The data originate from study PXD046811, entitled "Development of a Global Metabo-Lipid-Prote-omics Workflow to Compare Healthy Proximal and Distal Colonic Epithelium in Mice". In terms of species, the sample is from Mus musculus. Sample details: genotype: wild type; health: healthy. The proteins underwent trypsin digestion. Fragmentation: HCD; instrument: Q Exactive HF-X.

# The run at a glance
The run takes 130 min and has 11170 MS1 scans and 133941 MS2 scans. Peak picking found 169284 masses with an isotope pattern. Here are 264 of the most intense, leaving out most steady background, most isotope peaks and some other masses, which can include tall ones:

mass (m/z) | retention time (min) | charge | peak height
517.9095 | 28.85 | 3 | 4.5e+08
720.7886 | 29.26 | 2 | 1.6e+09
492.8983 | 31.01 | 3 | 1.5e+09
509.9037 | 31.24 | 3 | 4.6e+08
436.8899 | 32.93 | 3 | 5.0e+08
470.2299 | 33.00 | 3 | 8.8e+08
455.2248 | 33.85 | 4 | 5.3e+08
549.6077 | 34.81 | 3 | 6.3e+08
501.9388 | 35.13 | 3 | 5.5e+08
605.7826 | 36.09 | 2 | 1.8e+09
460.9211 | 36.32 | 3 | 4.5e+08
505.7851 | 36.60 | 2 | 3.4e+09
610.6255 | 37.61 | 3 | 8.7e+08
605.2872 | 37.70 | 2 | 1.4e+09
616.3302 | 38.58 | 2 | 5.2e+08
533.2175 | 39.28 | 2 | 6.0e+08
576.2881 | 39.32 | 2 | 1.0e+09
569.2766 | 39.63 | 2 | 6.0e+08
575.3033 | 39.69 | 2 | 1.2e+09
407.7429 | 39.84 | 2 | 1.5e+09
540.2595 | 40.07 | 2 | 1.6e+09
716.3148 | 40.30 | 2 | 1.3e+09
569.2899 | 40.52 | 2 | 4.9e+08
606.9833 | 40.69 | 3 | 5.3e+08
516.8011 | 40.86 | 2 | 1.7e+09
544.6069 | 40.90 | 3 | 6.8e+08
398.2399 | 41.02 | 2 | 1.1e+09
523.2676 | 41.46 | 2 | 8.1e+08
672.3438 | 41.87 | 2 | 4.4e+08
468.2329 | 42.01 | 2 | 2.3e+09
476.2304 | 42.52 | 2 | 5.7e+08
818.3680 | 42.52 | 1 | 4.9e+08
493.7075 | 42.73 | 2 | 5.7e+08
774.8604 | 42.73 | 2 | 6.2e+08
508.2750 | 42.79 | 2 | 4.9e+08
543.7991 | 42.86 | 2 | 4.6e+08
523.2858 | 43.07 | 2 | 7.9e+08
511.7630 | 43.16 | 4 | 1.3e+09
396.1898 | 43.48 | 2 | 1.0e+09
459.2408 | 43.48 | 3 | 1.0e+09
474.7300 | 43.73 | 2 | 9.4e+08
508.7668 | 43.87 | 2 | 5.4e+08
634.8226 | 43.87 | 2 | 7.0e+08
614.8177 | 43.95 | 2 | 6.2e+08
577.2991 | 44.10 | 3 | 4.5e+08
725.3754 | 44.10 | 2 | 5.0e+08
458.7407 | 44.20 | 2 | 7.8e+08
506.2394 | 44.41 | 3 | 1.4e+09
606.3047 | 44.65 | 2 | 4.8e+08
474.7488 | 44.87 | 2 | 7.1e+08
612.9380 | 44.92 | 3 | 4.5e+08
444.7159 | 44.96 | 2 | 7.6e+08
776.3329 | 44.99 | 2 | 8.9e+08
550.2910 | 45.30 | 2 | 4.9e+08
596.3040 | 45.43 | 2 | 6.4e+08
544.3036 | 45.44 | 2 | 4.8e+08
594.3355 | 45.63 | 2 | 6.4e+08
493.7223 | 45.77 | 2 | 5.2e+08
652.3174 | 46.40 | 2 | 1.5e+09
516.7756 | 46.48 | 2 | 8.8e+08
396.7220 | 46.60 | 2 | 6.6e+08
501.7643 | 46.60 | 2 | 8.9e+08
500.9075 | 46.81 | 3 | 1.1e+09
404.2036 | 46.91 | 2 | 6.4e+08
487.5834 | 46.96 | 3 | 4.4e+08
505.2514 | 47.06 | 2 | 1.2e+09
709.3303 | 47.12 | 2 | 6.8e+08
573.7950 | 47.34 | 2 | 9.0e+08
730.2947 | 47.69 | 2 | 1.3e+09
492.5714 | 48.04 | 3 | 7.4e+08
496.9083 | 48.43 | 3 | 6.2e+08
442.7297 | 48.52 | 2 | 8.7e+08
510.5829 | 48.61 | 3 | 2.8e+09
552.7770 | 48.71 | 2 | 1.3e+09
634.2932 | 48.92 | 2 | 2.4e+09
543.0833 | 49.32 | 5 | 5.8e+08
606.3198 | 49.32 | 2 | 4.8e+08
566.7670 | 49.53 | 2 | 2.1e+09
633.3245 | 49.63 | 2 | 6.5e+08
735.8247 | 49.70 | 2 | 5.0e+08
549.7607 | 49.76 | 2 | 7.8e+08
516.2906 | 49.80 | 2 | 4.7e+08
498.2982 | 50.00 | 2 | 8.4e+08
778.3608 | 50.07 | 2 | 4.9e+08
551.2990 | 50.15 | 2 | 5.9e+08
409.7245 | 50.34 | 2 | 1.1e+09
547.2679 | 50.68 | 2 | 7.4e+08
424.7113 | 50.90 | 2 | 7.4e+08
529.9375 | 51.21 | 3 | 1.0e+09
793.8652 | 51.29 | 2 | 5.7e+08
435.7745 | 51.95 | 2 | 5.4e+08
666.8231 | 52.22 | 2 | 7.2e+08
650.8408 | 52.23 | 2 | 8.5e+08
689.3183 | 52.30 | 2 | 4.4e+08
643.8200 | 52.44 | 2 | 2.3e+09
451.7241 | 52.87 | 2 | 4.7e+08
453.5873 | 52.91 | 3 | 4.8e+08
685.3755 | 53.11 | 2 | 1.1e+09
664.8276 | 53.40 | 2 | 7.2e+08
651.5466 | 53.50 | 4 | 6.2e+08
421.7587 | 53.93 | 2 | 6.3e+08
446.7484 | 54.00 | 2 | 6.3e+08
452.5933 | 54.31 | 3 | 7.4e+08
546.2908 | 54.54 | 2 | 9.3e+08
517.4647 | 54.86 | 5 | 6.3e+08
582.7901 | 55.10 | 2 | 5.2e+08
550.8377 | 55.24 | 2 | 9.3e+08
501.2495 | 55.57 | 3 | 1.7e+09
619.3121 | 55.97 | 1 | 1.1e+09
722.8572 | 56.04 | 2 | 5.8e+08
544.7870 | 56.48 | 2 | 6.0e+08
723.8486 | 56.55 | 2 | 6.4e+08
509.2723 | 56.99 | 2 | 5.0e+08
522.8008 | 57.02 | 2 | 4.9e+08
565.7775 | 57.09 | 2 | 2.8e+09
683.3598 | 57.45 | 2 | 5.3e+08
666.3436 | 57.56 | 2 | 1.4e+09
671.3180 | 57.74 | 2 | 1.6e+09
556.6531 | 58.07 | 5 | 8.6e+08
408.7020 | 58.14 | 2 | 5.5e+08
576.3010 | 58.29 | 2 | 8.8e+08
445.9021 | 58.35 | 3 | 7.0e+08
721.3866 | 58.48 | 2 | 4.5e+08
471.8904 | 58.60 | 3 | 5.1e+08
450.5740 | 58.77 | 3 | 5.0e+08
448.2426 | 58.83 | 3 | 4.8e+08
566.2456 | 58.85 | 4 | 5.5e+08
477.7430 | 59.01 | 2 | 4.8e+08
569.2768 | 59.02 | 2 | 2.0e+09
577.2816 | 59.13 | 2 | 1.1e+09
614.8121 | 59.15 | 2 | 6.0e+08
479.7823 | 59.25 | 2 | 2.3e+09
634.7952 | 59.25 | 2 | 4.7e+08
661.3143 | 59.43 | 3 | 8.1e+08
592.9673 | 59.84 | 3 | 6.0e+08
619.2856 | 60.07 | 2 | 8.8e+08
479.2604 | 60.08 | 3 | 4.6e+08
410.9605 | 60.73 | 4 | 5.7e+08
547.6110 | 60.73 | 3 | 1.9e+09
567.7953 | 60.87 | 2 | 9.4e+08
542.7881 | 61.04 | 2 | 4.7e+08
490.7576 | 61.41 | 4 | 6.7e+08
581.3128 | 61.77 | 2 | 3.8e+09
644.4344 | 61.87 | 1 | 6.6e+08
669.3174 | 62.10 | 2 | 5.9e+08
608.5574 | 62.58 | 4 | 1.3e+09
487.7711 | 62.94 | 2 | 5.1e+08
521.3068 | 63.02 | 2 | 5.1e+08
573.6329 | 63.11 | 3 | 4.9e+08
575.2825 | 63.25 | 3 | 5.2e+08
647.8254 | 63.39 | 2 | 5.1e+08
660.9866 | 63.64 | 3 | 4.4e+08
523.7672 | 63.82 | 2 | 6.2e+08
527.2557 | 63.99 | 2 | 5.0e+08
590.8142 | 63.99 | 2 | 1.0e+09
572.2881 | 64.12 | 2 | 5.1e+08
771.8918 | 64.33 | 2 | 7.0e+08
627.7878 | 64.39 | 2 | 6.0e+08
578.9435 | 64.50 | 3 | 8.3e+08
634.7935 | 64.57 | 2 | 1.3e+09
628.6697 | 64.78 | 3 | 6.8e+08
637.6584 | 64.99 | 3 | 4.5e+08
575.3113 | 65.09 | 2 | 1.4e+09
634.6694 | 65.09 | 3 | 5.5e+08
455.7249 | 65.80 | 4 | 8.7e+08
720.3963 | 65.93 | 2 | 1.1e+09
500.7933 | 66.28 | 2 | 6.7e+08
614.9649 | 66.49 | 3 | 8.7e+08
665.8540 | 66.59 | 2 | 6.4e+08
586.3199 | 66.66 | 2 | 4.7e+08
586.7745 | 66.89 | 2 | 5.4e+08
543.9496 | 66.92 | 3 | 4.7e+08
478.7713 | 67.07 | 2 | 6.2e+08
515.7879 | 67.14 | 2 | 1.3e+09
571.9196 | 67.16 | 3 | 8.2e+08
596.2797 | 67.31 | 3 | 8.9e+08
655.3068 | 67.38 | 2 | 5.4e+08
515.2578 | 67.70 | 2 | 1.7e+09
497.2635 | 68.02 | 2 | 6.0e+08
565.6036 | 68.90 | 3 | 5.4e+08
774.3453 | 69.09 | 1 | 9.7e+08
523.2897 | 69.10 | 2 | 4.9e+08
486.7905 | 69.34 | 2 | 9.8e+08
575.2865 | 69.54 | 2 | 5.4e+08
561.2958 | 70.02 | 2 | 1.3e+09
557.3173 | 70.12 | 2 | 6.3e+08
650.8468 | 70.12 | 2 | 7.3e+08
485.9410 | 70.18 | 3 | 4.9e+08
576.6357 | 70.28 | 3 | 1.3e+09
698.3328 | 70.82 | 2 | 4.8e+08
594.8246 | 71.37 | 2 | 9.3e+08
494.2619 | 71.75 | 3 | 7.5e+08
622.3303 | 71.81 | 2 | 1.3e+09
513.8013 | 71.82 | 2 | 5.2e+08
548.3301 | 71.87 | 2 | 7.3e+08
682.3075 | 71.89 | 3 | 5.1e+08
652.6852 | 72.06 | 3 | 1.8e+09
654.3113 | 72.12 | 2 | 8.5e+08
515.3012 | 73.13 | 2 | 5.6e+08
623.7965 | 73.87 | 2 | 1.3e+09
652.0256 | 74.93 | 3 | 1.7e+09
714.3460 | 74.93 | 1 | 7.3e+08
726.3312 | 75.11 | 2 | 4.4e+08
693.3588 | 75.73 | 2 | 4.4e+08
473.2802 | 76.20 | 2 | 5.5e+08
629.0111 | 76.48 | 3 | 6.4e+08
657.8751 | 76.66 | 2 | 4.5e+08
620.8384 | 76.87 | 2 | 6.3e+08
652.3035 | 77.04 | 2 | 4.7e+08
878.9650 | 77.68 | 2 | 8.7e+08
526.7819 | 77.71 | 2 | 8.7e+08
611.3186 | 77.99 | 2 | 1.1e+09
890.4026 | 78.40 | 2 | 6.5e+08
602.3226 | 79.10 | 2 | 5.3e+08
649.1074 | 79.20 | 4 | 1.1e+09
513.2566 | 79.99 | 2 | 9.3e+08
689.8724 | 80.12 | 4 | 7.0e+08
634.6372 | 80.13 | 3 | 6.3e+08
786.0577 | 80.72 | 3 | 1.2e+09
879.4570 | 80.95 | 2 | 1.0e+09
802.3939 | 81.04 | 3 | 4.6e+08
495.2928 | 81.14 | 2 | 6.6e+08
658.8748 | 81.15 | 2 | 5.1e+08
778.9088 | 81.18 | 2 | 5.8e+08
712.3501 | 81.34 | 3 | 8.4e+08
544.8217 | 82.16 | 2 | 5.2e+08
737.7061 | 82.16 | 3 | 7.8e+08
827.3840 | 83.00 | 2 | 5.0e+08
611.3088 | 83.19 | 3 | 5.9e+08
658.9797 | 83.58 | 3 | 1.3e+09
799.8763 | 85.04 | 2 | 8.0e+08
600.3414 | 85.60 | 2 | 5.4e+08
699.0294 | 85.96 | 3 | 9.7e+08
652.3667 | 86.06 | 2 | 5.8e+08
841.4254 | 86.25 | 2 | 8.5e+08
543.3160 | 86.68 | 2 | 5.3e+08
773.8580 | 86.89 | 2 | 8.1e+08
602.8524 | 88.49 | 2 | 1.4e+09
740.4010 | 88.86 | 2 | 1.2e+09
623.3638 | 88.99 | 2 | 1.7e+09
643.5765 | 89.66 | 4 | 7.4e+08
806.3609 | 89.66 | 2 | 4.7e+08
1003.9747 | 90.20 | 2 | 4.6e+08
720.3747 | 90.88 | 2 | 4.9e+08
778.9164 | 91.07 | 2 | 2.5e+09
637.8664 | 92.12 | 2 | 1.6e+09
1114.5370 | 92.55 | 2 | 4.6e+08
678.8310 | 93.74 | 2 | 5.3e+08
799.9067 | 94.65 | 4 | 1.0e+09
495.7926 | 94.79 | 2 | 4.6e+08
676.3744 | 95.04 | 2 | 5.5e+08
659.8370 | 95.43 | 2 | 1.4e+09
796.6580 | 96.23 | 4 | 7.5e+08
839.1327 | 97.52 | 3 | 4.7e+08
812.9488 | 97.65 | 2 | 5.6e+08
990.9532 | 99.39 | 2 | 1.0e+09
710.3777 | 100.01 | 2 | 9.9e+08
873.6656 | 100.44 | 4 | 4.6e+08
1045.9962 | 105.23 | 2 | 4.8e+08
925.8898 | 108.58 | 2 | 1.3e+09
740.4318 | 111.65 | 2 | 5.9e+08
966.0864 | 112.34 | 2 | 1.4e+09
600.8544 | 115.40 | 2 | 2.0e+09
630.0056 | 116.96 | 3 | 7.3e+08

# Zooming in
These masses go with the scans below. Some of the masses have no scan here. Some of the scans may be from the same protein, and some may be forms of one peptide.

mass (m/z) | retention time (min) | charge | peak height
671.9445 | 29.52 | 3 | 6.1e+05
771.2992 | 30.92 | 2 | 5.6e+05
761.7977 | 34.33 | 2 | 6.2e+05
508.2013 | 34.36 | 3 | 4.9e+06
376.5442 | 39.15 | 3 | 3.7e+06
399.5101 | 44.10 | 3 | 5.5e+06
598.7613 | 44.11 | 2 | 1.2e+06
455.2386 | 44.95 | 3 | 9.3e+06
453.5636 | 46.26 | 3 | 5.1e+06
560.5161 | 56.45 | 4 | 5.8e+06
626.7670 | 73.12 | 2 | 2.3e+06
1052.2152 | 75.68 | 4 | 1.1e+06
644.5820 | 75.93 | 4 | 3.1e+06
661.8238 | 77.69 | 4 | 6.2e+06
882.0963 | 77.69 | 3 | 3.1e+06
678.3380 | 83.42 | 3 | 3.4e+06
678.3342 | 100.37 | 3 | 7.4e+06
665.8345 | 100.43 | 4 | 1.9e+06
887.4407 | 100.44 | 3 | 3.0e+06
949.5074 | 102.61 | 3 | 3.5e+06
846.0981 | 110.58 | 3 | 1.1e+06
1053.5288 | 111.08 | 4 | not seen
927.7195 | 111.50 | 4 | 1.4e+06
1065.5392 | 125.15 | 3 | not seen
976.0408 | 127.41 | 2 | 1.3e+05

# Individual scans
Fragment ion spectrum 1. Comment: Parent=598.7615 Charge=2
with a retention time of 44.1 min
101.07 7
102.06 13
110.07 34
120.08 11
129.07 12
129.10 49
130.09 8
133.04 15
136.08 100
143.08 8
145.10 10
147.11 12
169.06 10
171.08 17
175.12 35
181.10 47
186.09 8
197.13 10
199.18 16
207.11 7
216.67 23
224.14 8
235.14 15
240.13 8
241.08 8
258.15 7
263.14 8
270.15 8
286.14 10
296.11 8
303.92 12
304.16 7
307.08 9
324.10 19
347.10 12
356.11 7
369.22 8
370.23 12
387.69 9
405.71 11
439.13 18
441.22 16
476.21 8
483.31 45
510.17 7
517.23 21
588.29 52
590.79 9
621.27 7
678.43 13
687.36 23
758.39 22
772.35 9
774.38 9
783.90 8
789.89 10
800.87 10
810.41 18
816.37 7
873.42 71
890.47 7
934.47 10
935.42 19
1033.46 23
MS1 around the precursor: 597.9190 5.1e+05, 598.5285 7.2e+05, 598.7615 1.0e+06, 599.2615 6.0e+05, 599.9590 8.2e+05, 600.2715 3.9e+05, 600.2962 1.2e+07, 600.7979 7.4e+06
Assignment: YC(cam)DAVFHER
Assignment confidence: very high, 99%
From: Transcriptional repressor CTCF (Ctcf, Q61164)
Fragment matches:
| m/z | ion |
|---|---|
| 175.12 | y1 |
| 304.16 | y2 |
| 441.22 | y3 |
| 588.29 | y4 |
| 687.36 | y5 |
| 758.39 | y6 |
| 873.42 | y7 |
| 1033.46 | y8 |
| 517.23 | y8 2+ |
| 324.10 | b2 |
| 439.13 | b3 |
| 510.17 | b4 |
| 296.11 | a2 |
| 286.14 | internal DAV |
| 347.10 | internal C(cam)DA |
| 102.06 | imm. E |
| 110.07 | imm. H |
| 120.08 | imm. F |
| 133.04 | imm. C(cam) |
| 136.08 | imm. Y |

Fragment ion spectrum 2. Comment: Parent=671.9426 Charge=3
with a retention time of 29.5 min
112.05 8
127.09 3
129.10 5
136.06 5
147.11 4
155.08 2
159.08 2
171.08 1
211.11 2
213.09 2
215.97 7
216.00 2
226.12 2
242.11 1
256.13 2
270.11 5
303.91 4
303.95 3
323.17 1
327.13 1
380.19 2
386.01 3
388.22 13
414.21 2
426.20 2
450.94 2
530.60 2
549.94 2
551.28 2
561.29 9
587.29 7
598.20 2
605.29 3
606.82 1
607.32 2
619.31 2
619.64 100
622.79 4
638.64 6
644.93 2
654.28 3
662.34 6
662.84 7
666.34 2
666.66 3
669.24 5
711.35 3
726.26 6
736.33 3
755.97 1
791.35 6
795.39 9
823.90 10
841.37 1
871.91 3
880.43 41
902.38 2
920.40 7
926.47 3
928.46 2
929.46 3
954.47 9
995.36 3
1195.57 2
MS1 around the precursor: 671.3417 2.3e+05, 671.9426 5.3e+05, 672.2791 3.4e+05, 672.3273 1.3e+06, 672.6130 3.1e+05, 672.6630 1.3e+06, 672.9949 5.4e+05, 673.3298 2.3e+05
Assignment: HADNC(cam)AGPDGVEGENGGETK
Assignment confidence: high, 90%
From: Transcriptional repressor CTCF (Ctcf, Q61164)
Fragment matches:
| m/z | ion |
|---|---|
| 147.11 | y1 |
| 605.29 | y6 |
| 791.35 | y8 |
| 920.40 | y9 |
| 598.20 | b5 |
| 669.24 | b6 |
| 726.26 | b7 |
| 995.36 | b10 |
| 129.10 | y1-H2O |
| 902.38 | y9-H2O |

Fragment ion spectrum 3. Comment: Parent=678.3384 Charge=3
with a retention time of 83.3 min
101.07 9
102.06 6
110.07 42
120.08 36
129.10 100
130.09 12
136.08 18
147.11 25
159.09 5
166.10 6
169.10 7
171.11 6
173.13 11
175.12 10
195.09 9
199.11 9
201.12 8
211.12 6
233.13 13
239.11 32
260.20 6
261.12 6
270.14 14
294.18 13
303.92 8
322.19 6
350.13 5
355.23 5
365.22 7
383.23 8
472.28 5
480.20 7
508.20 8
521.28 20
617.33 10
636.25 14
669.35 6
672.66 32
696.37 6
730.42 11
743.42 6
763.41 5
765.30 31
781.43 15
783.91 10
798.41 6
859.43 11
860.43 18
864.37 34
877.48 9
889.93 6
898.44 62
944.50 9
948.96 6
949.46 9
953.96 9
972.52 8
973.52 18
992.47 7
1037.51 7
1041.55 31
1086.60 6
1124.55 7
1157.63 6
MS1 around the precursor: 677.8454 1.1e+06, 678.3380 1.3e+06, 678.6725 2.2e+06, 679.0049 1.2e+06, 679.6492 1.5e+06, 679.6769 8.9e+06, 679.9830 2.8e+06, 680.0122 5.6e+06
Assignment: C(pyrocam)VQHQEVKPYTMALAFK
Assignment confidence: moderate, 70%
From: 5-formyltetrahydrofolate cyclo-ligase (Mthfs, Q9D110), if the peptide is right
Fragment matches:
| m/z | ion |
|---|---|
| 147.11 | y1 |
| 294.18 | y2 |
| 365.22 | y3 |
| 781.43 | y7 |
| 944.50 | y8 |
| 1041.55 | y9 |
| 521.28 | y9 2+ |
| 763.41 | y13 2+ |
| 508.20 | b4 |
| 636.25 | b5 |
| 765.30 | b6 |
| 864.37 | b7 |
| 992.47 | b8 |
| 129.10 | y1-H2O |
| 130.09 | y1-NH3 |
| 480.20 | a4 |
| 672.66 | precursor-NH3 3+ |
| 101.07 | imm. Q |
| 102.06 | imm. E |
| 110.07 | imm. H |
| 120.08 | imm. F |
| 136.08 | imm. Y |

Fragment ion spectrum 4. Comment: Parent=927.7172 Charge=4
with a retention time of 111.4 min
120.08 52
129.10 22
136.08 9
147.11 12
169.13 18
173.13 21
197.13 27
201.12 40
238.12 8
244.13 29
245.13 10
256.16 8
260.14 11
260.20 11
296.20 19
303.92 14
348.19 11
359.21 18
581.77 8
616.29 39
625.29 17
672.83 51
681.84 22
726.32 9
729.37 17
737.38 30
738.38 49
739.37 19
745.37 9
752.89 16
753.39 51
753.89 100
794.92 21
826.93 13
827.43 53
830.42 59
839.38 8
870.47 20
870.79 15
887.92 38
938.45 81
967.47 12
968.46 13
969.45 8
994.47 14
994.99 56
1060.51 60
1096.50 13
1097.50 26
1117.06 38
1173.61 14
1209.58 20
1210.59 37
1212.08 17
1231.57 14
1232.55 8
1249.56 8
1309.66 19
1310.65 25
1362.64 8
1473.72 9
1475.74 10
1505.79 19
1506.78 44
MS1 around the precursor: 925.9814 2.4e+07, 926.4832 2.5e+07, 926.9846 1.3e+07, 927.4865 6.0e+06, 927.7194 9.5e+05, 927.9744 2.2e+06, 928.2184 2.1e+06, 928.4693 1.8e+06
Assignment: AQGSHPELSSPASILIMLTDGEPTEGETDRSQILK
Assignment confidence: high, 90%
From: Inter-alpha-trypsin inhibitor heavy chain H1 (Itih1, Q61702)
Fragment matches:
| m/z | ion |
|---|---|
| 147.11 | y1 |
| 260.20 | y2 |
| 737.38 | y13 2+ |
| 830.42 | y15 2+ |
| 887.92 | y16 2+ |
| 938.45 | y17 2+ |
| 994.99 | y18 2+ |
| 1060.51 | y19 2+ |
| 1117.06 | y20 2+ |
| 1173.61 | y21 2+ |
| 994.47 | b10 |
| 581.77 | b12 2+ |
| 1249.56 | b13 |
| 625.29 | b13 2+ |
| 681.84 | b14 2+ |
| 1475.74 | b15 |
| 738.38 | b15 2+ |
| 794.92 | b16 2+ |
| 129.10 | y1-H2O |
| 1231.57 | b13-H2O |
| 1232.55 | b13-NH3 |
| 616.29 | b13-H2O 2+ |
| 672.83 | b14-H2O 2+ |
| 729.37 | b15-H2O 2+ |
| 173.13 | internal LS-CO |
| 201.12 | internal LS |

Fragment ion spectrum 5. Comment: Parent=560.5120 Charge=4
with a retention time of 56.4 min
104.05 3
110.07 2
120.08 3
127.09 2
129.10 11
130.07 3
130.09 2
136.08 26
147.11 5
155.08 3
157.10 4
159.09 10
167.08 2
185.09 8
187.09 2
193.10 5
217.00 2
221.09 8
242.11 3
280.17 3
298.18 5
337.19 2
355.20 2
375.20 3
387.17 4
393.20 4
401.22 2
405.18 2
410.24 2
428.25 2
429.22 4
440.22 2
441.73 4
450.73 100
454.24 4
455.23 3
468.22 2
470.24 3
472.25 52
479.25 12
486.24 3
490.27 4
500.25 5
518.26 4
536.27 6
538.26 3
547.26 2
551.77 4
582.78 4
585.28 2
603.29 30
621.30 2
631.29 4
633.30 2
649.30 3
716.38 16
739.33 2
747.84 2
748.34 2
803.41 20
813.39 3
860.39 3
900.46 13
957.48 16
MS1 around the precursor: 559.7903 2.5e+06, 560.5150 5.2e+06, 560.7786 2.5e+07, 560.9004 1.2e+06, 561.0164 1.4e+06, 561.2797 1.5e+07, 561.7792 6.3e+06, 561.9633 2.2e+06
Assignment: KLGEMWN(deam)NTAADDKQPYEK
Assignment confidence: moderate, 70%
Other possibilities: KLGEMWNN(deam)TAADDKQPYEK - very low, 25%
From: High mobility group protein B1 (Hmgb1, P63158)
Fragment matches for the first candidate:
| m/z | ion |
|---|---|
| 147.11 | y1 |
| 536.27 | y4 |
| 454.24 | y7 2+ |
| 547.26 | y9 2+ |
| 582.78 | y10 2+ |
| 633.30 | y11 2+ |
| 747.84 | y13 2+ |
| 428.25 | b4 |
| 860.39 | b7 |
| 129.10 | y1-H2O |
| 130.09 | y1-NH3 |
| 518.26 | y4-H2O |
| 538.26 | y9-H2O 2+ |
| 739.33 | y13-NH3 2+ |
| 410.24 | b4-H2O |
| 104.05 | imm. M |
| 136.08 | imm. Y |
| 159.09 | imm. W |
| 748.34 | y13 2+ isotope |

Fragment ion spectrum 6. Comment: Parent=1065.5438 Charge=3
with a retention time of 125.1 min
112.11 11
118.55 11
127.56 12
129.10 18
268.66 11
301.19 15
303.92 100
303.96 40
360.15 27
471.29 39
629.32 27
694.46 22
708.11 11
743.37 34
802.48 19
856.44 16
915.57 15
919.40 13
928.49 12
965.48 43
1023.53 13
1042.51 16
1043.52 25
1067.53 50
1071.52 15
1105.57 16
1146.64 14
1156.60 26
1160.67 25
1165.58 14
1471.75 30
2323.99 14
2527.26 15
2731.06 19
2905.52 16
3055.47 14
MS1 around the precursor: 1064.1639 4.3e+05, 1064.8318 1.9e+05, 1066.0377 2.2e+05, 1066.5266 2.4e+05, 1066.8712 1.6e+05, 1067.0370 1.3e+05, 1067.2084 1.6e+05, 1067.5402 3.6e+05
Assignment: no reliable match

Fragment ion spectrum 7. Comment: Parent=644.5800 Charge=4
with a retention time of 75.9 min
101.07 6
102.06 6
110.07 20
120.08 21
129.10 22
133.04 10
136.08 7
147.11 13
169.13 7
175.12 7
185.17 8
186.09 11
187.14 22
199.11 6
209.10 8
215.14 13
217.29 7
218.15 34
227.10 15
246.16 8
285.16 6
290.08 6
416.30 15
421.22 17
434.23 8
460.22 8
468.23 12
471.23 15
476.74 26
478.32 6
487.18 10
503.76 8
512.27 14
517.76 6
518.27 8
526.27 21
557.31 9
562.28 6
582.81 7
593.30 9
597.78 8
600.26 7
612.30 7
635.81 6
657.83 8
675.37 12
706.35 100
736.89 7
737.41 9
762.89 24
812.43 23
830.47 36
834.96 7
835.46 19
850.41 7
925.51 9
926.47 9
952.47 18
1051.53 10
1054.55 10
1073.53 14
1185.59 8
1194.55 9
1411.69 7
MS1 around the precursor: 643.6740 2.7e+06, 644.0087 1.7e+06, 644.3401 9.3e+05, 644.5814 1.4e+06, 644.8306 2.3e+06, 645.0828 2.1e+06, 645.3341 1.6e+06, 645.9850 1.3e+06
Assignment: HKLVC(cam)EGQVLPEMEIHLQTDAK
Assignment confidence: very high, 99%
From: Heat shock protein 75 kDa, mitochondrial (Trap1, Q9CQN1)
Fragment matches:
| m/z | ion |
|---|---|
| 147.11 | y1 |
| 218.15 | y2 |
| 434.23 | y4 |
| 562.28 | y5 |
| 675.37 | y6 |
| 812.43 | y7 |
| 925.51 | y8 |
| 1054.55 | y9 |
| 1185.59 | y10 |
| 593.30 | y10 2+ |
| 657.83 | y11 2+ |
| 1411.69 | y12 |
| 706.35 | y12 2+ |
| 471.23 | y12 3+ |
| 762.89 | y13 2+ |
| 478.32 | b4 |
| 952.47 | b8 |
| 476.74 | b8 2+ |
| 1051.53 | b9 |
| 526.27 | b9 2+ |
| 582.81 | b10 2+ |
| 129.10 | y1-H2O |
| 209.10 | y4-NH3 2+ |
| 468.23 | b8-NH3 2+ |
| 517.76 | b9-NH3 2+ |
| 186.09 | internal GQ |
| 199.11 | internal PE-CO |
| 227.10 | internal PE |
| 285.16 | internal GQV |
| 290.08 | internal C(cam)E |
| 487.18 | internal PEME |
| 101.07 | imm. Q |
| 102.06 | imm. E |
| 110.07 | imm. H |
| 133.04 | imm. C(cam) |

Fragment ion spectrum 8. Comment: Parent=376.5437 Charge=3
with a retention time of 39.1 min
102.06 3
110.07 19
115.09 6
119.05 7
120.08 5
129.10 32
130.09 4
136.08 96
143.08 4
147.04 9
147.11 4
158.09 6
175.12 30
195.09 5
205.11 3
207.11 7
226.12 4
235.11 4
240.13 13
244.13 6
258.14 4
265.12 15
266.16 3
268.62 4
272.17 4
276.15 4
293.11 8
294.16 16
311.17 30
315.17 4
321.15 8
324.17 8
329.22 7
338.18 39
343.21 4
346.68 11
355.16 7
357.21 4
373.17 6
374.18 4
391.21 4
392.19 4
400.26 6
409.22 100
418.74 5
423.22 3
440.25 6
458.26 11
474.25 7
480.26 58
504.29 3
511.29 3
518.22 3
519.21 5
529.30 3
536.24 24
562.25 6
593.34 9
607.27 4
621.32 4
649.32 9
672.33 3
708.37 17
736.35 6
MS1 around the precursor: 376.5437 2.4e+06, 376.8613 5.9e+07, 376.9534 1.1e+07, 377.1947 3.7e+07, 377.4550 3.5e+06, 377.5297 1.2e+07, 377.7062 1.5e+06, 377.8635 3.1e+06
Assignment: YKKDIAAYR
Assignment confidence: very high, 98%
From: a variant or close relative of High mobility group protein B1 (Hmgb1, P63158)
Fragment matches:
| m/z | ion |
|---|---|
| 175.12 | y1 |
| 338.18 | y2 |
| 409.22 | y3 |
| 205.11 | y3 2+ |
| 480.26 | y4 |
| 593.34 | y5 |
| 708.37 | y6 |
| 418.74 | y7 2+ |
| 158.09 | y1-NH3 |
| 321.15 | y2-NH3 |
| 391.21 | y3-H2O |
| 392.19 | y3-NH3 |
| 115.09 | internal AA-CO |
| 143.08 | internal AA |
| 207.11 | internal AY-CO |
| 235.11 | internal AY |
| 244.13 | internal KD |
| 357.21 | internal KDI |
| 136.08 | imm. Y |

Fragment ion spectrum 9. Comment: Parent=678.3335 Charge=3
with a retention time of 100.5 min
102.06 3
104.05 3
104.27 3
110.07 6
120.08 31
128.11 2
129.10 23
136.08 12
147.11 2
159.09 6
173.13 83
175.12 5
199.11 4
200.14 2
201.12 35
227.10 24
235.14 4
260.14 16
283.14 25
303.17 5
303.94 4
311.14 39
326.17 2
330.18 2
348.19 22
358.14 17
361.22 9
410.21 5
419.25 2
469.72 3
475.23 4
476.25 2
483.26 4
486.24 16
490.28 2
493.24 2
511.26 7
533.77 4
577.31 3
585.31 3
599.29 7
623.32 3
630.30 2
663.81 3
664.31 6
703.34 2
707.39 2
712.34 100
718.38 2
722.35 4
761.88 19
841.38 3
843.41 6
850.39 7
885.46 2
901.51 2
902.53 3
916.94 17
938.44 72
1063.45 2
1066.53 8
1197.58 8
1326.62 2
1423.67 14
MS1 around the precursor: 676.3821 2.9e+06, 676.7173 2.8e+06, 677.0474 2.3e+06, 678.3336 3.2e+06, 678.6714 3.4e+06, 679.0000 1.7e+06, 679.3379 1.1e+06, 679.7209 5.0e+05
Assignment: SIFYVPEMKPSMFDVSR
Assignment confidence: very high, 99%
From: Heat shock protein 75 kDa, mitochondrial (Trap1, Q9CQN1)
Fragment matches:
| m/z | ion |
|---|---|
| 175.12 | y1 |
| 361.22 | y3 |
| 476.25 | y4 |
| 623.32 | y5 |
| 841.38 | y7 |
| 938.44 | y8 |
| 469.72 | y8 2+ |
| 1066.53 | y9 |
| 533.77 | y9 2+ |
| 1197.58 | y10 |
| 599.29 | y10 2+ |
| 1326.62 | y11 |
| 663.81 | y11 2+ |
| 1423.67 | y12 |
| 712.34 | y12 2+ |
| 761.88 | y13 2+ |
| 843.41 | y14 2+ |
| 916.94 | y15 2+ |
| 201.12 | b2 |
| 348.19 | b3 |
| 511.26 | b4 |
| 703.34 | y12-H2O 2+ |
| 330.18 | b3-H2O |
| 493.24 | b4-H2O |
| 173.13 | a2 |
| 483.26 | a4 |
| 199.11 | internal PE-CO |
| 227.10 | internal PE |
| 260.14 | internal MK |
| 283.14 | internal FY-CO |
| 311.14 | internal FY |
| 326.17 | internal VPE |
| 358.14 | internal PEM |
| 410.21 | internal FYV |
| 486.24 | internal PEMK |
| 102.06 | imm. E |
| 104.05 | imm. M |
| 120.08 | imm. F |
| 136.08 | imm. Y |

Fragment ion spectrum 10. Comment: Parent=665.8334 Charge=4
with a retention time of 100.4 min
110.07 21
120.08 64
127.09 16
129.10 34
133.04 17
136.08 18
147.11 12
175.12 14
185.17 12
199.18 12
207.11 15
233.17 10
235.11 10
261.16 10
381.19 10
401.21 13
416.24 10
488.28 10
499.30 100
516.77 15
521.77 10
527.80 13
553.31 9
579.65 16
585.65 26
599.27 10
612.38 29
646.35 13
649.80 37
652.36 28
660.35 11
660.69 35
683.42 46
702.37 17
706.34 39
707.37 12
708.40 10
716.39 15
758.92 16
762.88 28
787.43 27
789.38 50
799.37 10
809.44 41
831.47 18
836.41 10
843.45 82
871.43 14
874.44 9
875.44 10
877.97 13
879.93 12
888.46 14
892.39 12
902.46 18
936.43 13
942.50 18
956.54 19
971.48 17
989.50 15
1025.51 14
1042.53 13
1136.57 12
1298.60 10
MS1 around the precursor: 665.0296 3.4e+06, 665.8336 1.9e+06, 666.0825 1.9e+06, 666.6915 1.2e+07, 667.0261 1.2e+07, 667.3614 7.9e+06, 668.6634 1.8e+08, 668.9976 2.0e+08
Assignment: KPVEGYDISFLITNFHTEQMYK
Assignment confidence: high, 90%
From: Actin-related protein 2/3 complex subunit 4 (Arpc4, P59999)
Fragment matches:
| m/z | ion |
|---|---|
| 147.11 | y1 |
| 799.37 | y6 |
| 936.43 | y7 |
| 599.27 | y9 2+ |
| 1298.60 | y10 |
| 649.80 | y10 2+ |
| 706.34 | y11 2+ |
| 762.88 | y12 2+ |
| 836.41 | y13 2+ |
| 879.93 | y14 2+ |
| 789.38 | b7 |
| 902.46 | b8 |
| 989.50 | b9 |
| 1136.57 | b10 |
| 129.10 | y1-H2O |
| 971.48 | b9-H2O |
| 110.07 | imm. H |
| 120.08 | imm. F |
| 136.08 | imm. Y |

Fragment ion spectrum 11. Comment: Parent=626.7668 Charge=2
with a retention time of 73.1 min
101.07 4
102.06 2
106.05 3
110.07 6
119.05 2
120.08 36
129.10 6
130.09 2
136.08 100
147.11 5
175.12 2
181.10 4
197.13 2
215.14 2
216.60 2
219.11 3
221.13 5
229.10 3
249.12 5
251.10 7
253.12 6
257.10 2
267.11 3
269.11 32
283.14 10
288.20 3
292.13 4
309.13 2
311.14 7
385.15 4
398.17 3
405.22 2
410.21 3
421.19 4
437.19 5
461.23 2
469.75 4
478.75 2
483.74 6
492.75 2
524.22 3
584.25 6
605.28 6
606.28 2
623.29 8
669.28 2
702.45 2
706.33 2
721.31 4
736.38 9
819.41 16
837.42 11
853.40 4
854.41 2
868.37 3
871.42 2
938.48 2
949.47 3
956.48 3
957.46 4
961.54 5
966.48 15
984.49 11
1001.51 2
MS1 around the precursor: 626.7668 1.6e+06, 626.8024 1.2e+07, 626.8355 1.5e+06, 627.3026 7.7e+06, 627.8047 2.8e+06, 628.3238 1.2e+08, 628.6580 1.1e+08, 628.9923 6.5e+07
Assignment: C(pyrocam)IQFHYGGC(cam)K
Assignment confidence: moderate, 75%
From: Protein AMBP (Ambp, Q07456), if the peptide is right
Fragment matches:
| m/z | ion |
|---|---|
| 147.11 | y1 |
| 421.19 | y4 |
| 584.25 | y5 |
| 721.31 | y6 |
| 868.37 | y7 |
| 257.10 | b2 |
| 385.15 | b3 |
| 669.28 | b5 |
| 129.10 | y1-H2O |
| 130.09 | y1-NH3 |
| 229.10 | a2 |
| 101.07 | imm. Q |
| 110.07 | imm. H |
| 120.08 | imm. F |
| 136.08 | imm. Y |

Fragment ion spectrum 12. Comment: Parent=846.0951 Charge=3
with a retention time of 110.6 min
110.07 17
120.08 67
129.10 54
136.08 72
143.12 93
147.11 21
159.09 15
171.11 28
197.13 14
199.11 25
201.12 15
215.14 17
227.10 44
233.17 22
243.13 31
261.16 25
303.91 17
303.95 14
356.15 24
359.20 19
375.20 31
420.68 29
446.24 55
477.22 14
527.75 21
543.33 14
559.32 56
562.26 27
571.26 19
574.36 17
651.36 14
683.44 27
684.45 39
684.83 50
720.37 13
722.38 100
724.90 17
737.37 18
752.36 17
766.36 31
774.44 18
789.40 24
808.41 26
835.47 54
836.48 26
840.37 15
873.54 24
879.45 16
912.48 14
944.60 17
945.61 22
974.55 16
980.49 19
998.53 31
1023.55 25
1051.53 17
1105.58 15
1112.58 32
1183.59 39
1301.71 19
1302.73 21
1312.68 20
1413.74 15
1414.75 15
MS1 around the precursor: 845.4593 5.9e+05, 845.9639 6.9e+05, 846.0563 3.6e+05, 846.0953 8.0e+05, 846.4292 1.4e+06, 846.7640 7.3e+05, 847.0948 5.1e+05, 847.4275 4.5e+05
Assignment: GLPEEAFEHLTSLNYLYLANNK
Assignment confidence: very high, 99%
From: Podocan (Podn, Q7TQ62)
Fragment matches:
| m/z | ion |
|---|---|
| 147.11 | y1 |
| 261.16 | y2 |
| 375.20 | y3 |
| 446.24 | y4 |
| 559.32 | y5 |
| 722.38 | y6 |
| 835.47 | y7 |
| 998.53 | y8 |
| 1112.58 | y9 |
| 1413.74 | y12 |
| 1183.59 | y20 2+ |
| 789.40 | y20 3+ |
| 171.11 | b2 |
| 129.10 | y1-H2O |
| 143.12 | a2 |
| 197.13 | internal LT-H2O |
| 199.11 | internal PE-CO |
| 201.12 | internal SL |
| 215.14 | internal LT |
| 227.10 | internal PE |
| 356.15 | internal PEE |
| 110.07 | imm. H |
| 120.08 | imm. F |
| 136.08 | imm. Y |
| 1414.75 | y12 isotope |

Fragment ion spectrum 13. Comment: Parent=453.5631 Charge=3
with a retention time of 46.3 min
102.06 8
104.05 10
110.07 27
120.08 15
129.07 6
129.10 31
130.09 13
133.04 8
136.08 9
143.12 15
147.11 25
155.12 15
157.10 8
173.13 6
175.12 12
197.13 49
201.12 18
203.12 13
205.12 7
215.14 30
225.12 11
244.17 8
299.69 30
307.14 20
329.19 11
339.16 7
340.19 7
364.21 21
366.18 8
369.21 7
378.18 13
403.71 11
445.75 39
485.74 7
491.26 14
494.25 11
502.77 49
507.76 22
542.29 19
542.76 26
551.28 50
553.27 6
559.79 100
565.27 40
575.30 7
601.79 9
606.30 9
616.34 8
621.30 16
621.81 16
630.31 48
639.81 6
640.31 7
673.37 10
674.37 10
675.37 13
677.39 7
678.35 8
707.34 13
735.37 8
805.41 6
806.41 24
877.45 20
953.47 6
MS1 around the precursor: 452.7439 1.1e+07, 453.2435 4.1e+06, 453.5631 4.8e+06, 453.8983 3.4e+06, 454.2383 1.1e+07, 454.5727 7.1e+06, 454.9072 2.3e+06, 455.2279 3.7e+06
Assignment: VGTSHGITDLAC(cam)K
Assignment confidence: very high, 99%
From: Methyltransferase like 27 (Mettl27, Q8BGM4)
Fragment matches:
| m/z | ion |
|---|---|
| 147.11 | y1 |
| 307.14 | y2 |
| 378.18 | y3 |
| 491.26 | y4 |
| 606.30 | y5 |
| 707.34 | y6 |
| 877.45 | y8 |
| 507.76 | y9 2+ |
| 551.28 | y10 2+ |
| 601.79 | y11 2+ |
| 630.31 | y12 2+ |
| 157.10 | b2 |
| 130.09 | y1-NH3 |
| 542.76 | y10-NH3 2+ |
| 621.30 | y12-H2O 2+ |
| 735.37 | b8-H2O |
| 129.10 | a2 |
| 110.07 | imm. H |
| 133.04 | imm. C(cam) |
| 621.81 | y12-H2O 2+ isotope |

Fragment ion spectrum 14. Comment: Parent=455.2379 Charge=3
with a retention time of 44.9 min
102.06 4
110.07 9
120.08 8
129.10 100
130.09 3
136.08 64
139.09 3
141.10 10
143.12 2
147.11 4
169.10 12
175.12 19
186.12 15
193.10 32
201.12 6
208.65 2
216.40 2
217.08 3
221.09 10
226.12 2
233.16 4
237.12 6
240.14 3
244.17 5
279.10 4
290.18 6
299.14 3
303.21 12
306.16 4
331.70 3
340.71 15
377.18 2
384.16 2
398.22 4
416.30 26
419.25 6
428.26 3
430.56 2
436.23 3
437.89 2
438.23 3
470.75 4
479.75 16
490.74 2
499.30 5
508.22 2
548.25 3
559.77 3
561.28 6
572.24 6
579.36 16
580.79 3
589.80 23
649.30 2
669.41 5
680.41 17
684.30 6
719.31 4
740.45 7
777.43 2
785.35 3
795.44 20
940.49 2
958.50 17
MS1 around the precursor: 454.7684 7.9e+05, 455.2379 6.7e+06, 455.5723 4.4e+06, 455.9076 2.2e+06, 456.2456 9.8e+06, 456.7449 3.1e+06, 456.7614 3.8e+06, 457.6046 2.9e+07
Assignment: GKGYYDTYLKR
Assignment confidence: very high, 99%
From: 5-formyltetrahydrofolate cyclo-ligase (Mthfs, Q9D110)
Fragment matches:
| m/z | ion |
|---|---|
| 175.12 | y1 |
| 303.21 | y2 |
| 416.30 | y3 |
| 208.65 | y3 2+ |
| 579.36 | y4 |
| 290.18 | y4 2+ |
| 680.41 | y5 |
| 340.71 | y5 2+ |
| 795.44 | y6 |
| 398.22 | y6 2+ |
| 958.50 | y7 |
| 479.75 | y7 2+ |
| 561.28 | y8 2+ |
| 589.80 | y9 2+ |
| 436.23 | y10 3+ |
| 186.12 | b2 |
| 684.30 | b6 |
| 785.35 | b7 |
| 331.70 | y5-H2O 2+ |
| 777.43 | y6-H2O |
| 940.49 | y7-H2O |
| 470.75 | y7-H2O 2+ |
| 580.79 | y9-H2O 2+ |
| 169.10 | b2-NH3 |
| 226.12 | b3-NH3 |
| 193.10 | internal GY-CO |
| 217.08 | internal DT |
| 221.09 | internal GY |
| 279.10 | internal YD |
| 384.16 | internal GYY |
| 136.08 | imm. Y |

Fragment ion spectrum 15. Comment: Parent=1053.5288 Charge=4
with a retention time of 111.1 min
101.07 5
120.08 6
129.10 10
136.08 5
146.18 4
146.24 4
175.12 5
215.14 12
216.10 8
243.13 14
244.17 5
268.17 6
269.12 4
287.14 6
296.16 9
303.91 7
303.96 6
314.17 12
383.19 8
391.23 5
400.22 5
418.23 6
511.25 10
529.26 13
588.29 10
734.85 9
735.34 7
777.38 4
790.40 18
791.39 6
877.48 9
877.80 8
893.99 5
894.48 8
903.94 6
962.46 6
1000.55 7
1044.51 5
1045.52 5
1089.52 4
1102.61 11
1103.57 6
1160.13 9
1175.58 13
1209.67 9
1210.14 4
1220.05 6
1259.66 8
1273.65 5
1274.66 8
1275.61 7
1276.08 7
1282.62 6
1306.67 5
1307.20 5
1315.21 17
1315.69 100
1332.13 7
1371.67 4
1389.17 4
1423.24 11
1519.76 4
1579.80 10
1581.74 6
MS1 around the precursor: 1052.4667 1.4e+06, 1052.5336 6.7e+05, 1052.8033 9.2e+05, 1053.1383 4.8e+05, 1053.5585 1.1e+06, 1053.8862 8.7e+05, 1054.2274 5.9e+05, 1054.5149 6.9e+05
Assignment: TSWNIHQPGEGDVREEALSTGGLDLIFLPGLGFDKDGNR
Assignment confidence: low, 60%
From: 5-formyltetrahydrofolate cyclo-ligase (Mthfs, Q9D110), if the peptide is right
Fragment matches:
| m/z | ion |
|---|---|
| 175.12 | y1 |
| 1175.58 | y11 |
| 588.29 | y11 2+ |
| 511.25 | b9 2+ |
| 1275.61 | b24 2+ |
| 1332.13 | b25 2+ |
| 101.07 | imm. Q |
| 120.08 | imm. F |

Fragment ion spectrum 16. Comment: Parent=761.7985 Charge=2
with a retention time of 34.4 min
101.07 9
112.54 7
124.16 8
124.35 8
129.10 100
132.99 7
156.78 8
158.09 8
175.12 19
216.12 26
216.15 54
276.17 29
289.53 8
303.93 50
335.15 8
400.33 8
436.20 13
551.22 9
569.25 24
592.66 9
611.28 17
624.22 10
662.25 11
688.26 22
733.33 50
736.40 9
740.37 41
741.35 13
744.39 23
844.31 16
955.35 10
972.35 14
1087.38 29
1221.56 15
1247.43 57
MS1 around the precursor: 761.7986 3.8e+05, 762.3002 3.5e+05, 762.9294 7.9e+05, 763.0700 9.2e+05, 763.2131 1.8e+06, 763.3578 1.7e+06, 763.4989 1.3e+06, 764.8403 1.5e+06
Assignment: FKC(cam)DQC(cam)DYAC(cam)R
Assignment confidence: very high, 99%
From: Transcriptional repressor CTCF (Ctcf, Q61164)
Fragment matches:
| m/z | ion |
|---|---|
| 175.12 | y1 |
| 335.15 | y2 |
| 569.25 | y4 |
| 844.31 | y6 |
| 972.35 | y7 |
| 1087.38 | y8 |
| 1247.43 | y9 |
| 624.22 | y9 2+ |
| 688.26 | y10 2+ |
| 276.17 | b2 |
| 436.20 | b3 |
| 551.22 | b4 |
| 158.09 | y1-NH3 |
| 955.35 | y7-NH3 |
| 662.25 | b5-NH3 |
| 101.07 | imm. Q |

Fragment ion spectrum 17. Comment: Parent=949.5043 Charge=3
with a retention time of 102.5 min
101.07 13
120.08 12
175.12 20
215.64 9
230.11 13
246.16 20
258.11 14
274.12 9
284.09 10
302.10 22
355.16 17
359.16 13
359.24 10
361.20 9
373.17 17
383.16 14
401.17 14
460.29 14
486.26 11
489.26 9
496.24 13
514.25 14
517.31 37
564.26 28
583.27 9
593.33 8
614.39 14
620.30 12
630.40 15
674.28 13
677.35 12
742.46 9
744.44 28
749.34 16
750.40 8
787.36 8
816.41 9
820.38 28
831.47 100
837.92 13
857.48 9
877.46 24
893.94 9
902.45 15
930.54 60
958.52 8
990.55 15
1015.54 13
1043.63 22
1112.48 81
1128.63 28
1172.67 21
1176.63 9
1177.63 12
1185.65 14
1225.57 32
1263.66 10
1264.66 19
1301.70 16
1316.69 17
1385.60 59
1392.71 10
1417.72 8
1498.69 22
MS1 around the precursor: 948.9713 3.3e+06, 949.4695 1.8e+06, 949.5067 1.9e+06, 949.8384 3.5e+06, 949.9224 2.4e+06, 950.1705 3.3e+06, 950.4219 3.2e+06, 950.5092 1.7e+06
Assignment: KGTITIQDTGIGMTQEELVSNLGTIAR
Assignment confidence: very high, 99%
From: Heat shock protein 75 kDa, mitochondrial (Trap1, Q9CQN1)
Fragment matches:
| m/z | ion |
|---|---|
| 175.12 | y1 |
| 246.16 | y2 |
| 359.24 | y3 |
| 460.29 | y4 |
| 517.31 | y5 |
| 630.40 | y6 |
| 744.44 | y7 |
| 831.47 | y8 |
| 930.54 | y9 |
| 1043.63 | y10 |
| 1172.67 | y11 |
| 1301.70 | y12 |
| 614.39 | b6 |
| 857.48 | b8 |
| 958.52 | b9 |
| 1015.54 | b10 |
| 1128.63 | b11 |
| 1185.65 | b12 |
| 593.33 | b12 2+ |
| 1316.69 | b13 |
| 1417.72 | b14 |
| 837.92 | b16 2+ |
| 902.45 | b17 2+ |
| 893.94 | b17-NH3 2+ |
| 230.11 | internal TQ |
| 258.11 | internal QE |
| 101.07 | imm. Q |
Probable second peptide in the scan: EGDVLC(cam)IYEAEMQWR (2+, m/z 949.93): b3 302.10, y2 361.20, b4 401.17, b5 514.25, y4 620.30, b6 674.28, y5 749.34, b7 787.36, y6 820.38, y8 1112.48, y9 1225.57, y10 1385.60, y11 1498.69

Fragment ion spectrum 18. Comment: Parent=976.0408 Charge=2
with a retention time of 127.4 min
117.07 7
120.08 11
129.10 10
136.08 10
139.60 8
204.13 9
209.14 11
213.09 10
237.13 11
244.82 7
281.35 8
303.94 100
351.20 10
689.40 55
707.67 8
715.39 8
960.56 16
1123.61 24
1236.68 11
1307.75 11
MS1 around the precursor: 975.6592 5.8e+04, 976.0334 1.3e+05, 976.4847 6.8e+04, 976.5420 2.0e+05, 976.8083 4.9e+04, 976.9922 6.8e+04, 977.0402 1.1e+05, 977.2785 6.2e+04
Assignment: GLMTLQALYGTIPQIFGK
Assignment confidence: high, 90%
From: Vacuolar protein sorting-associated protein 33A (Vps33a, Q9D2N9)
Fragment matches:
| m/z | ion |
|---|---|
| 204.13 | y2 |
| 351.20 | y3 |
| 689.40 | y6 |
| 960.56 | y9 |
| 1123.61 | y10 |
| 1236.68 | y11 |
| 1307.75 | y12 |
| 715.39 | b7 |
| 129.10 | y1-H2O |
| 120.08 | imm. F |
| 136.08 | imm. Y |

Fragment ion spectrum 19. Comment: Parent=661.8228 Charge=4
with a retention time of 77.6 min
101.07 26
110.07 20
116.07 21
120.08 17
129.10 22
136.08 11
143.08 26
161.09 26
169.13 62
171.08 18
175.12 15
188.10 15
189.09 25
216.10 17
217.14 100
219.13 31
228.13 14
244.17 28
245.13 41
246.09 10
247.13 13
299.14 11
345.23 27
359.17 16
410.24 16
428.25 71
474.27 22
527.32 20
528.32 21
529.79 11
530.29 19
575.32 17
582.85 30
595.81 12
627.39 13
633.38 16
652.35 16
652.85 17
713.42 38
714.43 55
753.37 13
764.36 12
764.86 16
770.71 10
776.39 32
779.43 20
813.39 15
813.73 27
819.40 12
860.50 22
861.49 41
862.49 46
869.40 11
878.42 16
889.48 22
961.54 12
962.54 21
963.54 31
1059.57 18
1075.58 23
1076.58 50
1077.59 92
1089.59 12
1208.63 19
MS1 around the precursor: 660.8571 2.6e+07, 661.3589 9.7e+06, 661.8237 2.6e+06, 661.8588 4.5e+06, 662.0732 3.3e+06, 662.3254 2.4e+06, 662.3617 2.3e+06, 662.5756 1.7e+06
Assignment: STQAAEDKEEESLHSIISNTEAVR
Assignment confidence: high, 90%
From: Heat shock protein 75 kDa, mitochondrial (Trap1, Q9CQN1)
Fragment matches:
| m/z | ion |
|---|---|
| 175.12 | y1 |
| 345.23 | y3 |
| 474.27 | y4 |
| 575.32 | y5 |
| 776.39 | y7 |
| 889.48 | y8 |
| 1089.59 | y10 |
| 819.40 | y22 3+ |
| 189.09 | b2 |
| 878.42 | b16 2+ |
| 1208.63 | y11-H2O |
| 171.08 | b2-H2O |
| 299.14 | b3-H2O |
| 869.40 | b16-H2O 2+ |
| 161.09 | a2 |
| 101.07 | imm. Q |
| 110.07 | imm. H |

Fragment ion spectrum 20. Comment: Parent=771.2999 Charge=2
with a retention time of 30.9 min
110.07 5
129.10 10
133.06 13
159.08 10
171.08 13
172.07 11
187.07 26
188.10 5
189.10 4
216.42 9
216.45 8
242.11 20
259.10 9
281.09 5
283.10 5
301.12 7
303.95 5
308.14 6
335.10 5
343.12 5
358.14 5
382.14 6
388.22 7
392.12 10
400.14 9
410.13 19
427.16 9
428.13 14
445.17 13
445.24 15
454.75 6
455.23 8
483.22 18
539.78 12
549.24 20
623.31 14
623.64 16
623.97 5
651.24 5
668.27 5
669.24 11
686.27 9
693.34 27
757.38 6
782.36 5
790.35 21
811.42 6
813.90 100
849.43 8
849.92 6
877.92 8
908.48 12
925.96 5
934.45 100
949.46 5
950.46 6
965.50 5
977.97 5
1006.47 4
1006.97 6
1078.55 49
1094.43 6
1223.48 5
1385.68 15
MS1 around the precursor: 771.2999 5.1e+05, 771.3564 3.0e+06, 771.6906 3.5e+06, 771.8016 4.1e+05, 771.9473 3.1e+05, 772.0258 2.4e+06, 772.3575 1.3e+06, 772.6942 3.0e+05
Assignment: HADNC(cam)AGPDGVEGEN
Assignment confidence: moderate, 75%
From: Transcriptional repressor CTCF (Ctcf, Q61164), if the peptide is right
Fragment matches:
| m/z | ion |
|---|---|
| 133.06 | y1 |
| 669.24 | b6 |
| 1094.43 | b11 |
| 1223.48 | b12 |
| 301.12 | y3-H2O |
| 651.24 | b6-H2O |
| 110.07 | imm. H |

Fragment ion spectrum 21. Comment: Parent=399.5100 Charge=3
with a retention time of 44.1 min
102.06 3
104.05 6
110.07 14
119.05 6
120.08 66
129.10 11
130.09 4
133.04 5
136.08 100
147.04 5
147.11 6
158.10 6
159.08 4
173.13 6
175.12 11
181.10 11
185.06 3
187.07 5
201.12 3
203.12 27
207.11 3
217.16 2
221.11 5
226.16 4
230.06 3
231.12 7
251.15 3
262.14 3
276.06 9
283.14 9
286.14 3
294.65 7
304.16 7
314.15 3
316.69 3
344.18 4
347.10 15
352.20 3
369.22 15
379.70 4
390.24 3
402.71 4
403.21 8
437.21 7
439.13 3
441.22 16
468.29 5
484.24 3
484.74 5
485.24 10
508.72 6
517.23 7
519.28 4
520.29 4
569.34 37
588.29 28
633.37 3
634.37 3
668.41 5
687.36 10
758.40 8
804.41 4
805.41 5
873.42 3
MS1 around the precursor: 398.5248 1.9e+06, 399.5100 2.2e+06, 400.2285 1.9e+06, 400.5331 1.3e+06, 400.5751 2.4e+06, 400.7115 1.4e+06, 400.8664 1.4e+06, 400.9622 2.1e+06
The same neutral mass as scan 1, at another charge and at about the same time. Shared peaks include that scan's y1, y2, y3, y4, y5, y6, y7 and y8 2+.
Assignment: YC(cam)DAVFHER
Assignment confidence: very high, 99%
From: Transcriptional repressor CTCF (Ctcf, Q61164)
Fragment matches:
| m/z | ion |
|---|---|
| 175.12 | y1 |
| 304.16 | y2 |
| 441.22 | y3 |
| 221.11 | y3 2+ |
| 588.29 | y4 |
| 294.65 | y4 2+ |
| 687.36 | y5 |
| 344.18 | y5 2+ |
| 758.40 | y6 |
| 379.70 | y6 2+ |
| 873.42 | y7 |
| 437.21 | y7 2+ |
| 517.23 | y8 2+ |
| 439.13 | b3 |
| 508.72 | y8-NH3 2+ |
| 159.08 | internal DA-CO |
| 187.07 | internal DA |
| 276.06 | internal C(cam)D |
| 286.14 | internal DAV |
| 347.10 | internal C(cam)DA |
| 102.06 | imm. E |
| 110.07 | imm. H |
| 120.08 | imm. F |
| 133.04 | imm. C(cam) |
| 136.08 | imm. Y |
Probable second peptide in the scan: MVTVPPR (2+, m/z 400.23): b2 231.12, y3 369.22, y4 468.29, y5 569.34, y6 668.41

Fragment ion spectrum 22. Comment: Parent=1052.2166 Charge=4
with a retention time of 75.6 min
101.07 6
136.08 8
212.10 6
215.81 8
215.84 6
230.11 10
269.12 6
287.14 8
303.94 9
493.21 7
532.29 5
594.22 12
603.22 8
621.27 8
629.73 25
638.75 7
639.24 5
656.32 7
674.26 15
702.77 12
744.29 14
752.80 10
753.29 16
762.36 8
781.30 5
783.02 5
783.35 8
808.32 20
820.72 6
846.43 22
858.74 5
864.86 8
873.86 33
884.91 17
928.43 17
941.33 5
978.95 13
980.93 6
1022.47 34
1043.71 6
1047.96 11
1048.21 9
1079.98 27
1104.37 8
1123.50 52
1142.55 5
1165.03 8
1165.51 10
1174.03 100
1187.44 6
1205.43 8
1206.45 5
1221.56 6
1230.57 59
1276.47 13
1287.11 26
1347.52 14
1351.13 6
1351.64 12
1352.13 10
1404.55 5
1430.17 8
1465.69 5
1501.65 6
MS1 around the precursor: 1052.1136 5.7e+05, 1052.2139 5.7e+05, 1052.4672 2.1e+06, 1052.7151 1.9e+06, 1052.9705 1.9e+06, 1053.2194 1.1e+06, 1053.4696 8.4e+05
Assignment: YGSGQQC(cam)C(cam)YTAAGTQLLTSDSTSGSTPDRGHDWGAPPYR
Assignment confidence: very high, 99%
From: Sushi domain-containing protein 2 (Susd2, Q9DBX3)
Fragment matches:
| m/z | ion |
|---|---|
| 532.29 | y4 |
| 846.43 | y7 |
| 656.32 | y11 2+ |
| 762.36 | y13 2+ |
| 884.91 | y16 2+ |
| 928.43 | y17 2+ |
| 978.95 | y18 2+ |
| 1022.47 | y19 2+ |
| 1079.98 | y20 2+ |
| 1123.50 | y21 2+ |
| 1174.03 | y22 2+ |
| 783.02 | y22 3+ |
| 1230.57 | y23 2+ |
| 820.72 | y23 3+ |
| 1287.11 | y24 2+ |
| 1351.13 | y25 2+ |
| 1430.17 | y27 2+ |
| 1465.69 | y28 2+ |
| 493.21 | b5 |
| 621.27 | b6 |
| 781.30 | b7 |
| 941.33 | b8 |
| 1104.37 | b9 |
| 1205.43 | b10 |
| 1276.47 | b11 |
| 1347.52 | b12 |
| 1404.55 | b13 |
| 1165.03 | y22-H2O 2+ |
| 1165.51 | y22-NH3 2+ |
| 1221.56 | y23-H2O 2+ |
| 1187.44 | b10-H2O |
| 753.29 | a7 |
| 1047.96 | precursor-NH3 4+ |
| 212.10 | internal TQ-H2O |
| 230.11 | internal TQ |
| 269.12 | internal GTQ-H2O |
| 287.14 | internal GTQ |
| 101.07 | imm. Q |
| 136.08 | imm. Y |
| 783.35 | y22 3+ isotope |
| 1048.21 | precursor-NH3 4+ isotope |
| 1351.64 | y25 2+ isotope |

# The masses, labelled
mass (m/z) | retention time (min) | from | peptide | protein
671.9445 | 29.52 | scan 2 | HADNC(cam)AGPDGVEGENGGETK | Ctcf
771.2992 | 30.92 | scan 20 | HADNC(cam)AGPDGVEGEN (uncertain) | Ctcf, if the peptide is right
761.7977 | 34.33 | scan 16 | FKC(cam)DQC(cam)DYAC(cam)R | Ctcf
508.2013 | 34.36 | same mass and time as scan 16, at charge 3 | FKC(cam)DQC(cam)DYAC(cam)R | Ctcf
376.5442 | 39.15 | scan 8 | YKKDIAAYR | a variant or close relative of Hmgb1
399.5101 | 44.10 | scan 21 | YC(cam)DAVFHER | Ctcf
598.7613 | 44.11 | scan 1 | YC(cam)DAVFHER | Ctcf
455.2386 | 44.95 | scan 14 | GKGYYDTYLKR | Mthfs
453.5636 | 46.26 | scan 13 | VGTSHGITDLAC(cam)K | Mettl27
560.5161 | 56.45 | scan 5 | KLGEMWN(deam)NTAADDKQPYEK (site uncertain) | Hmgb1
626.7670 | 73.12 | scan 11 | C(pyrocam)IQFHYGGC(cam)K (uncertain) | Ambp, if the peptide is right
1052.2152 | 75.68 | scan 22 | YGSGQQC(cam)C(cam)YTAAGTQLLTSDSTSGSTPDRGHDWGAPPYR | Susd2
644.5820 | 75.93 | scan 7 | HKLVC(cam)EGQVLPEMEIHLQTDAK | Trap1
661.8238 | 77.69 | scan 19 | STQAAEDKEEESLHSIISNTEAVR | Trap1
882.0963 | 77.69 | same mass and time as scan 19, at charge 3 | STQAAEDKEEESLHSIISNTEAVR | Trap1
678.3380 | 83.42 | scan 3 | C(pyrocam)VQHQEVKPYTMALAFK (uncertain) | Mthfs, if the peptide is right
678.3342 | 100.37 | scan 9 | SIFYVPEMKPSMFDVSR | Trap1
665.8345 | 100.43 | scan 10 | KPVEGYDISFLITNFHTEQMYK | Arpc4
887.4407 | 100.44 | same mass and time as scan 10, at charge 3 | KPVEGYDISFLITNFHTEQMYK | Arpc4
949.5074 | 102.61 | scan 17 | KGTITIQDTGIGMTQEELVSNLGTIAR | Trap1
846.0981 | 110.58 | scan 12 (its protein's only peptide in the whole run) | GLPEEAFEHLTSLNYLYLANNK | Podn (rests on one peptide)
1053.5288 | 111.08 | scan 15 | TSWNIHQPGEGDVREEALSTGGLDLIFLPGLGFDKDGNR (uncertain) | Mthfs, if the peptide is right
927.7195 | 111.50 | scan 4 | AQGSHPELSSPASILIMLTDGEPTEGETDRSQILK | Itih1
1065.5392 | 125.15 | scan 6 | unknown | -
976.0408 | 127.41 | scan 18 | GLMTLQALYGTIPQIFGK | Vps33a

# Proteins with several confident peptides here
- Scans 1, 2, 16 and 21: 3 peptides of Transcriptional repressor CTCF (Ctcf, Q61164). These scans cover residues 471-479, 495-505 and 573-592 of its 736 residues. Scan 20 may belong here too.
- Scans 5 and 8: 2 peptides of High mobility group protein B1 (Hmgb1, P63158) or of its close relatives.
- Scans 7, 9, 17 and 19: 4 peptides of Heat shock protein 75 kDa, mitochondrial (Trap1, Q9CQN1). These scans cover residues 61-84, 131-179 and 343-359 of its 706 residues.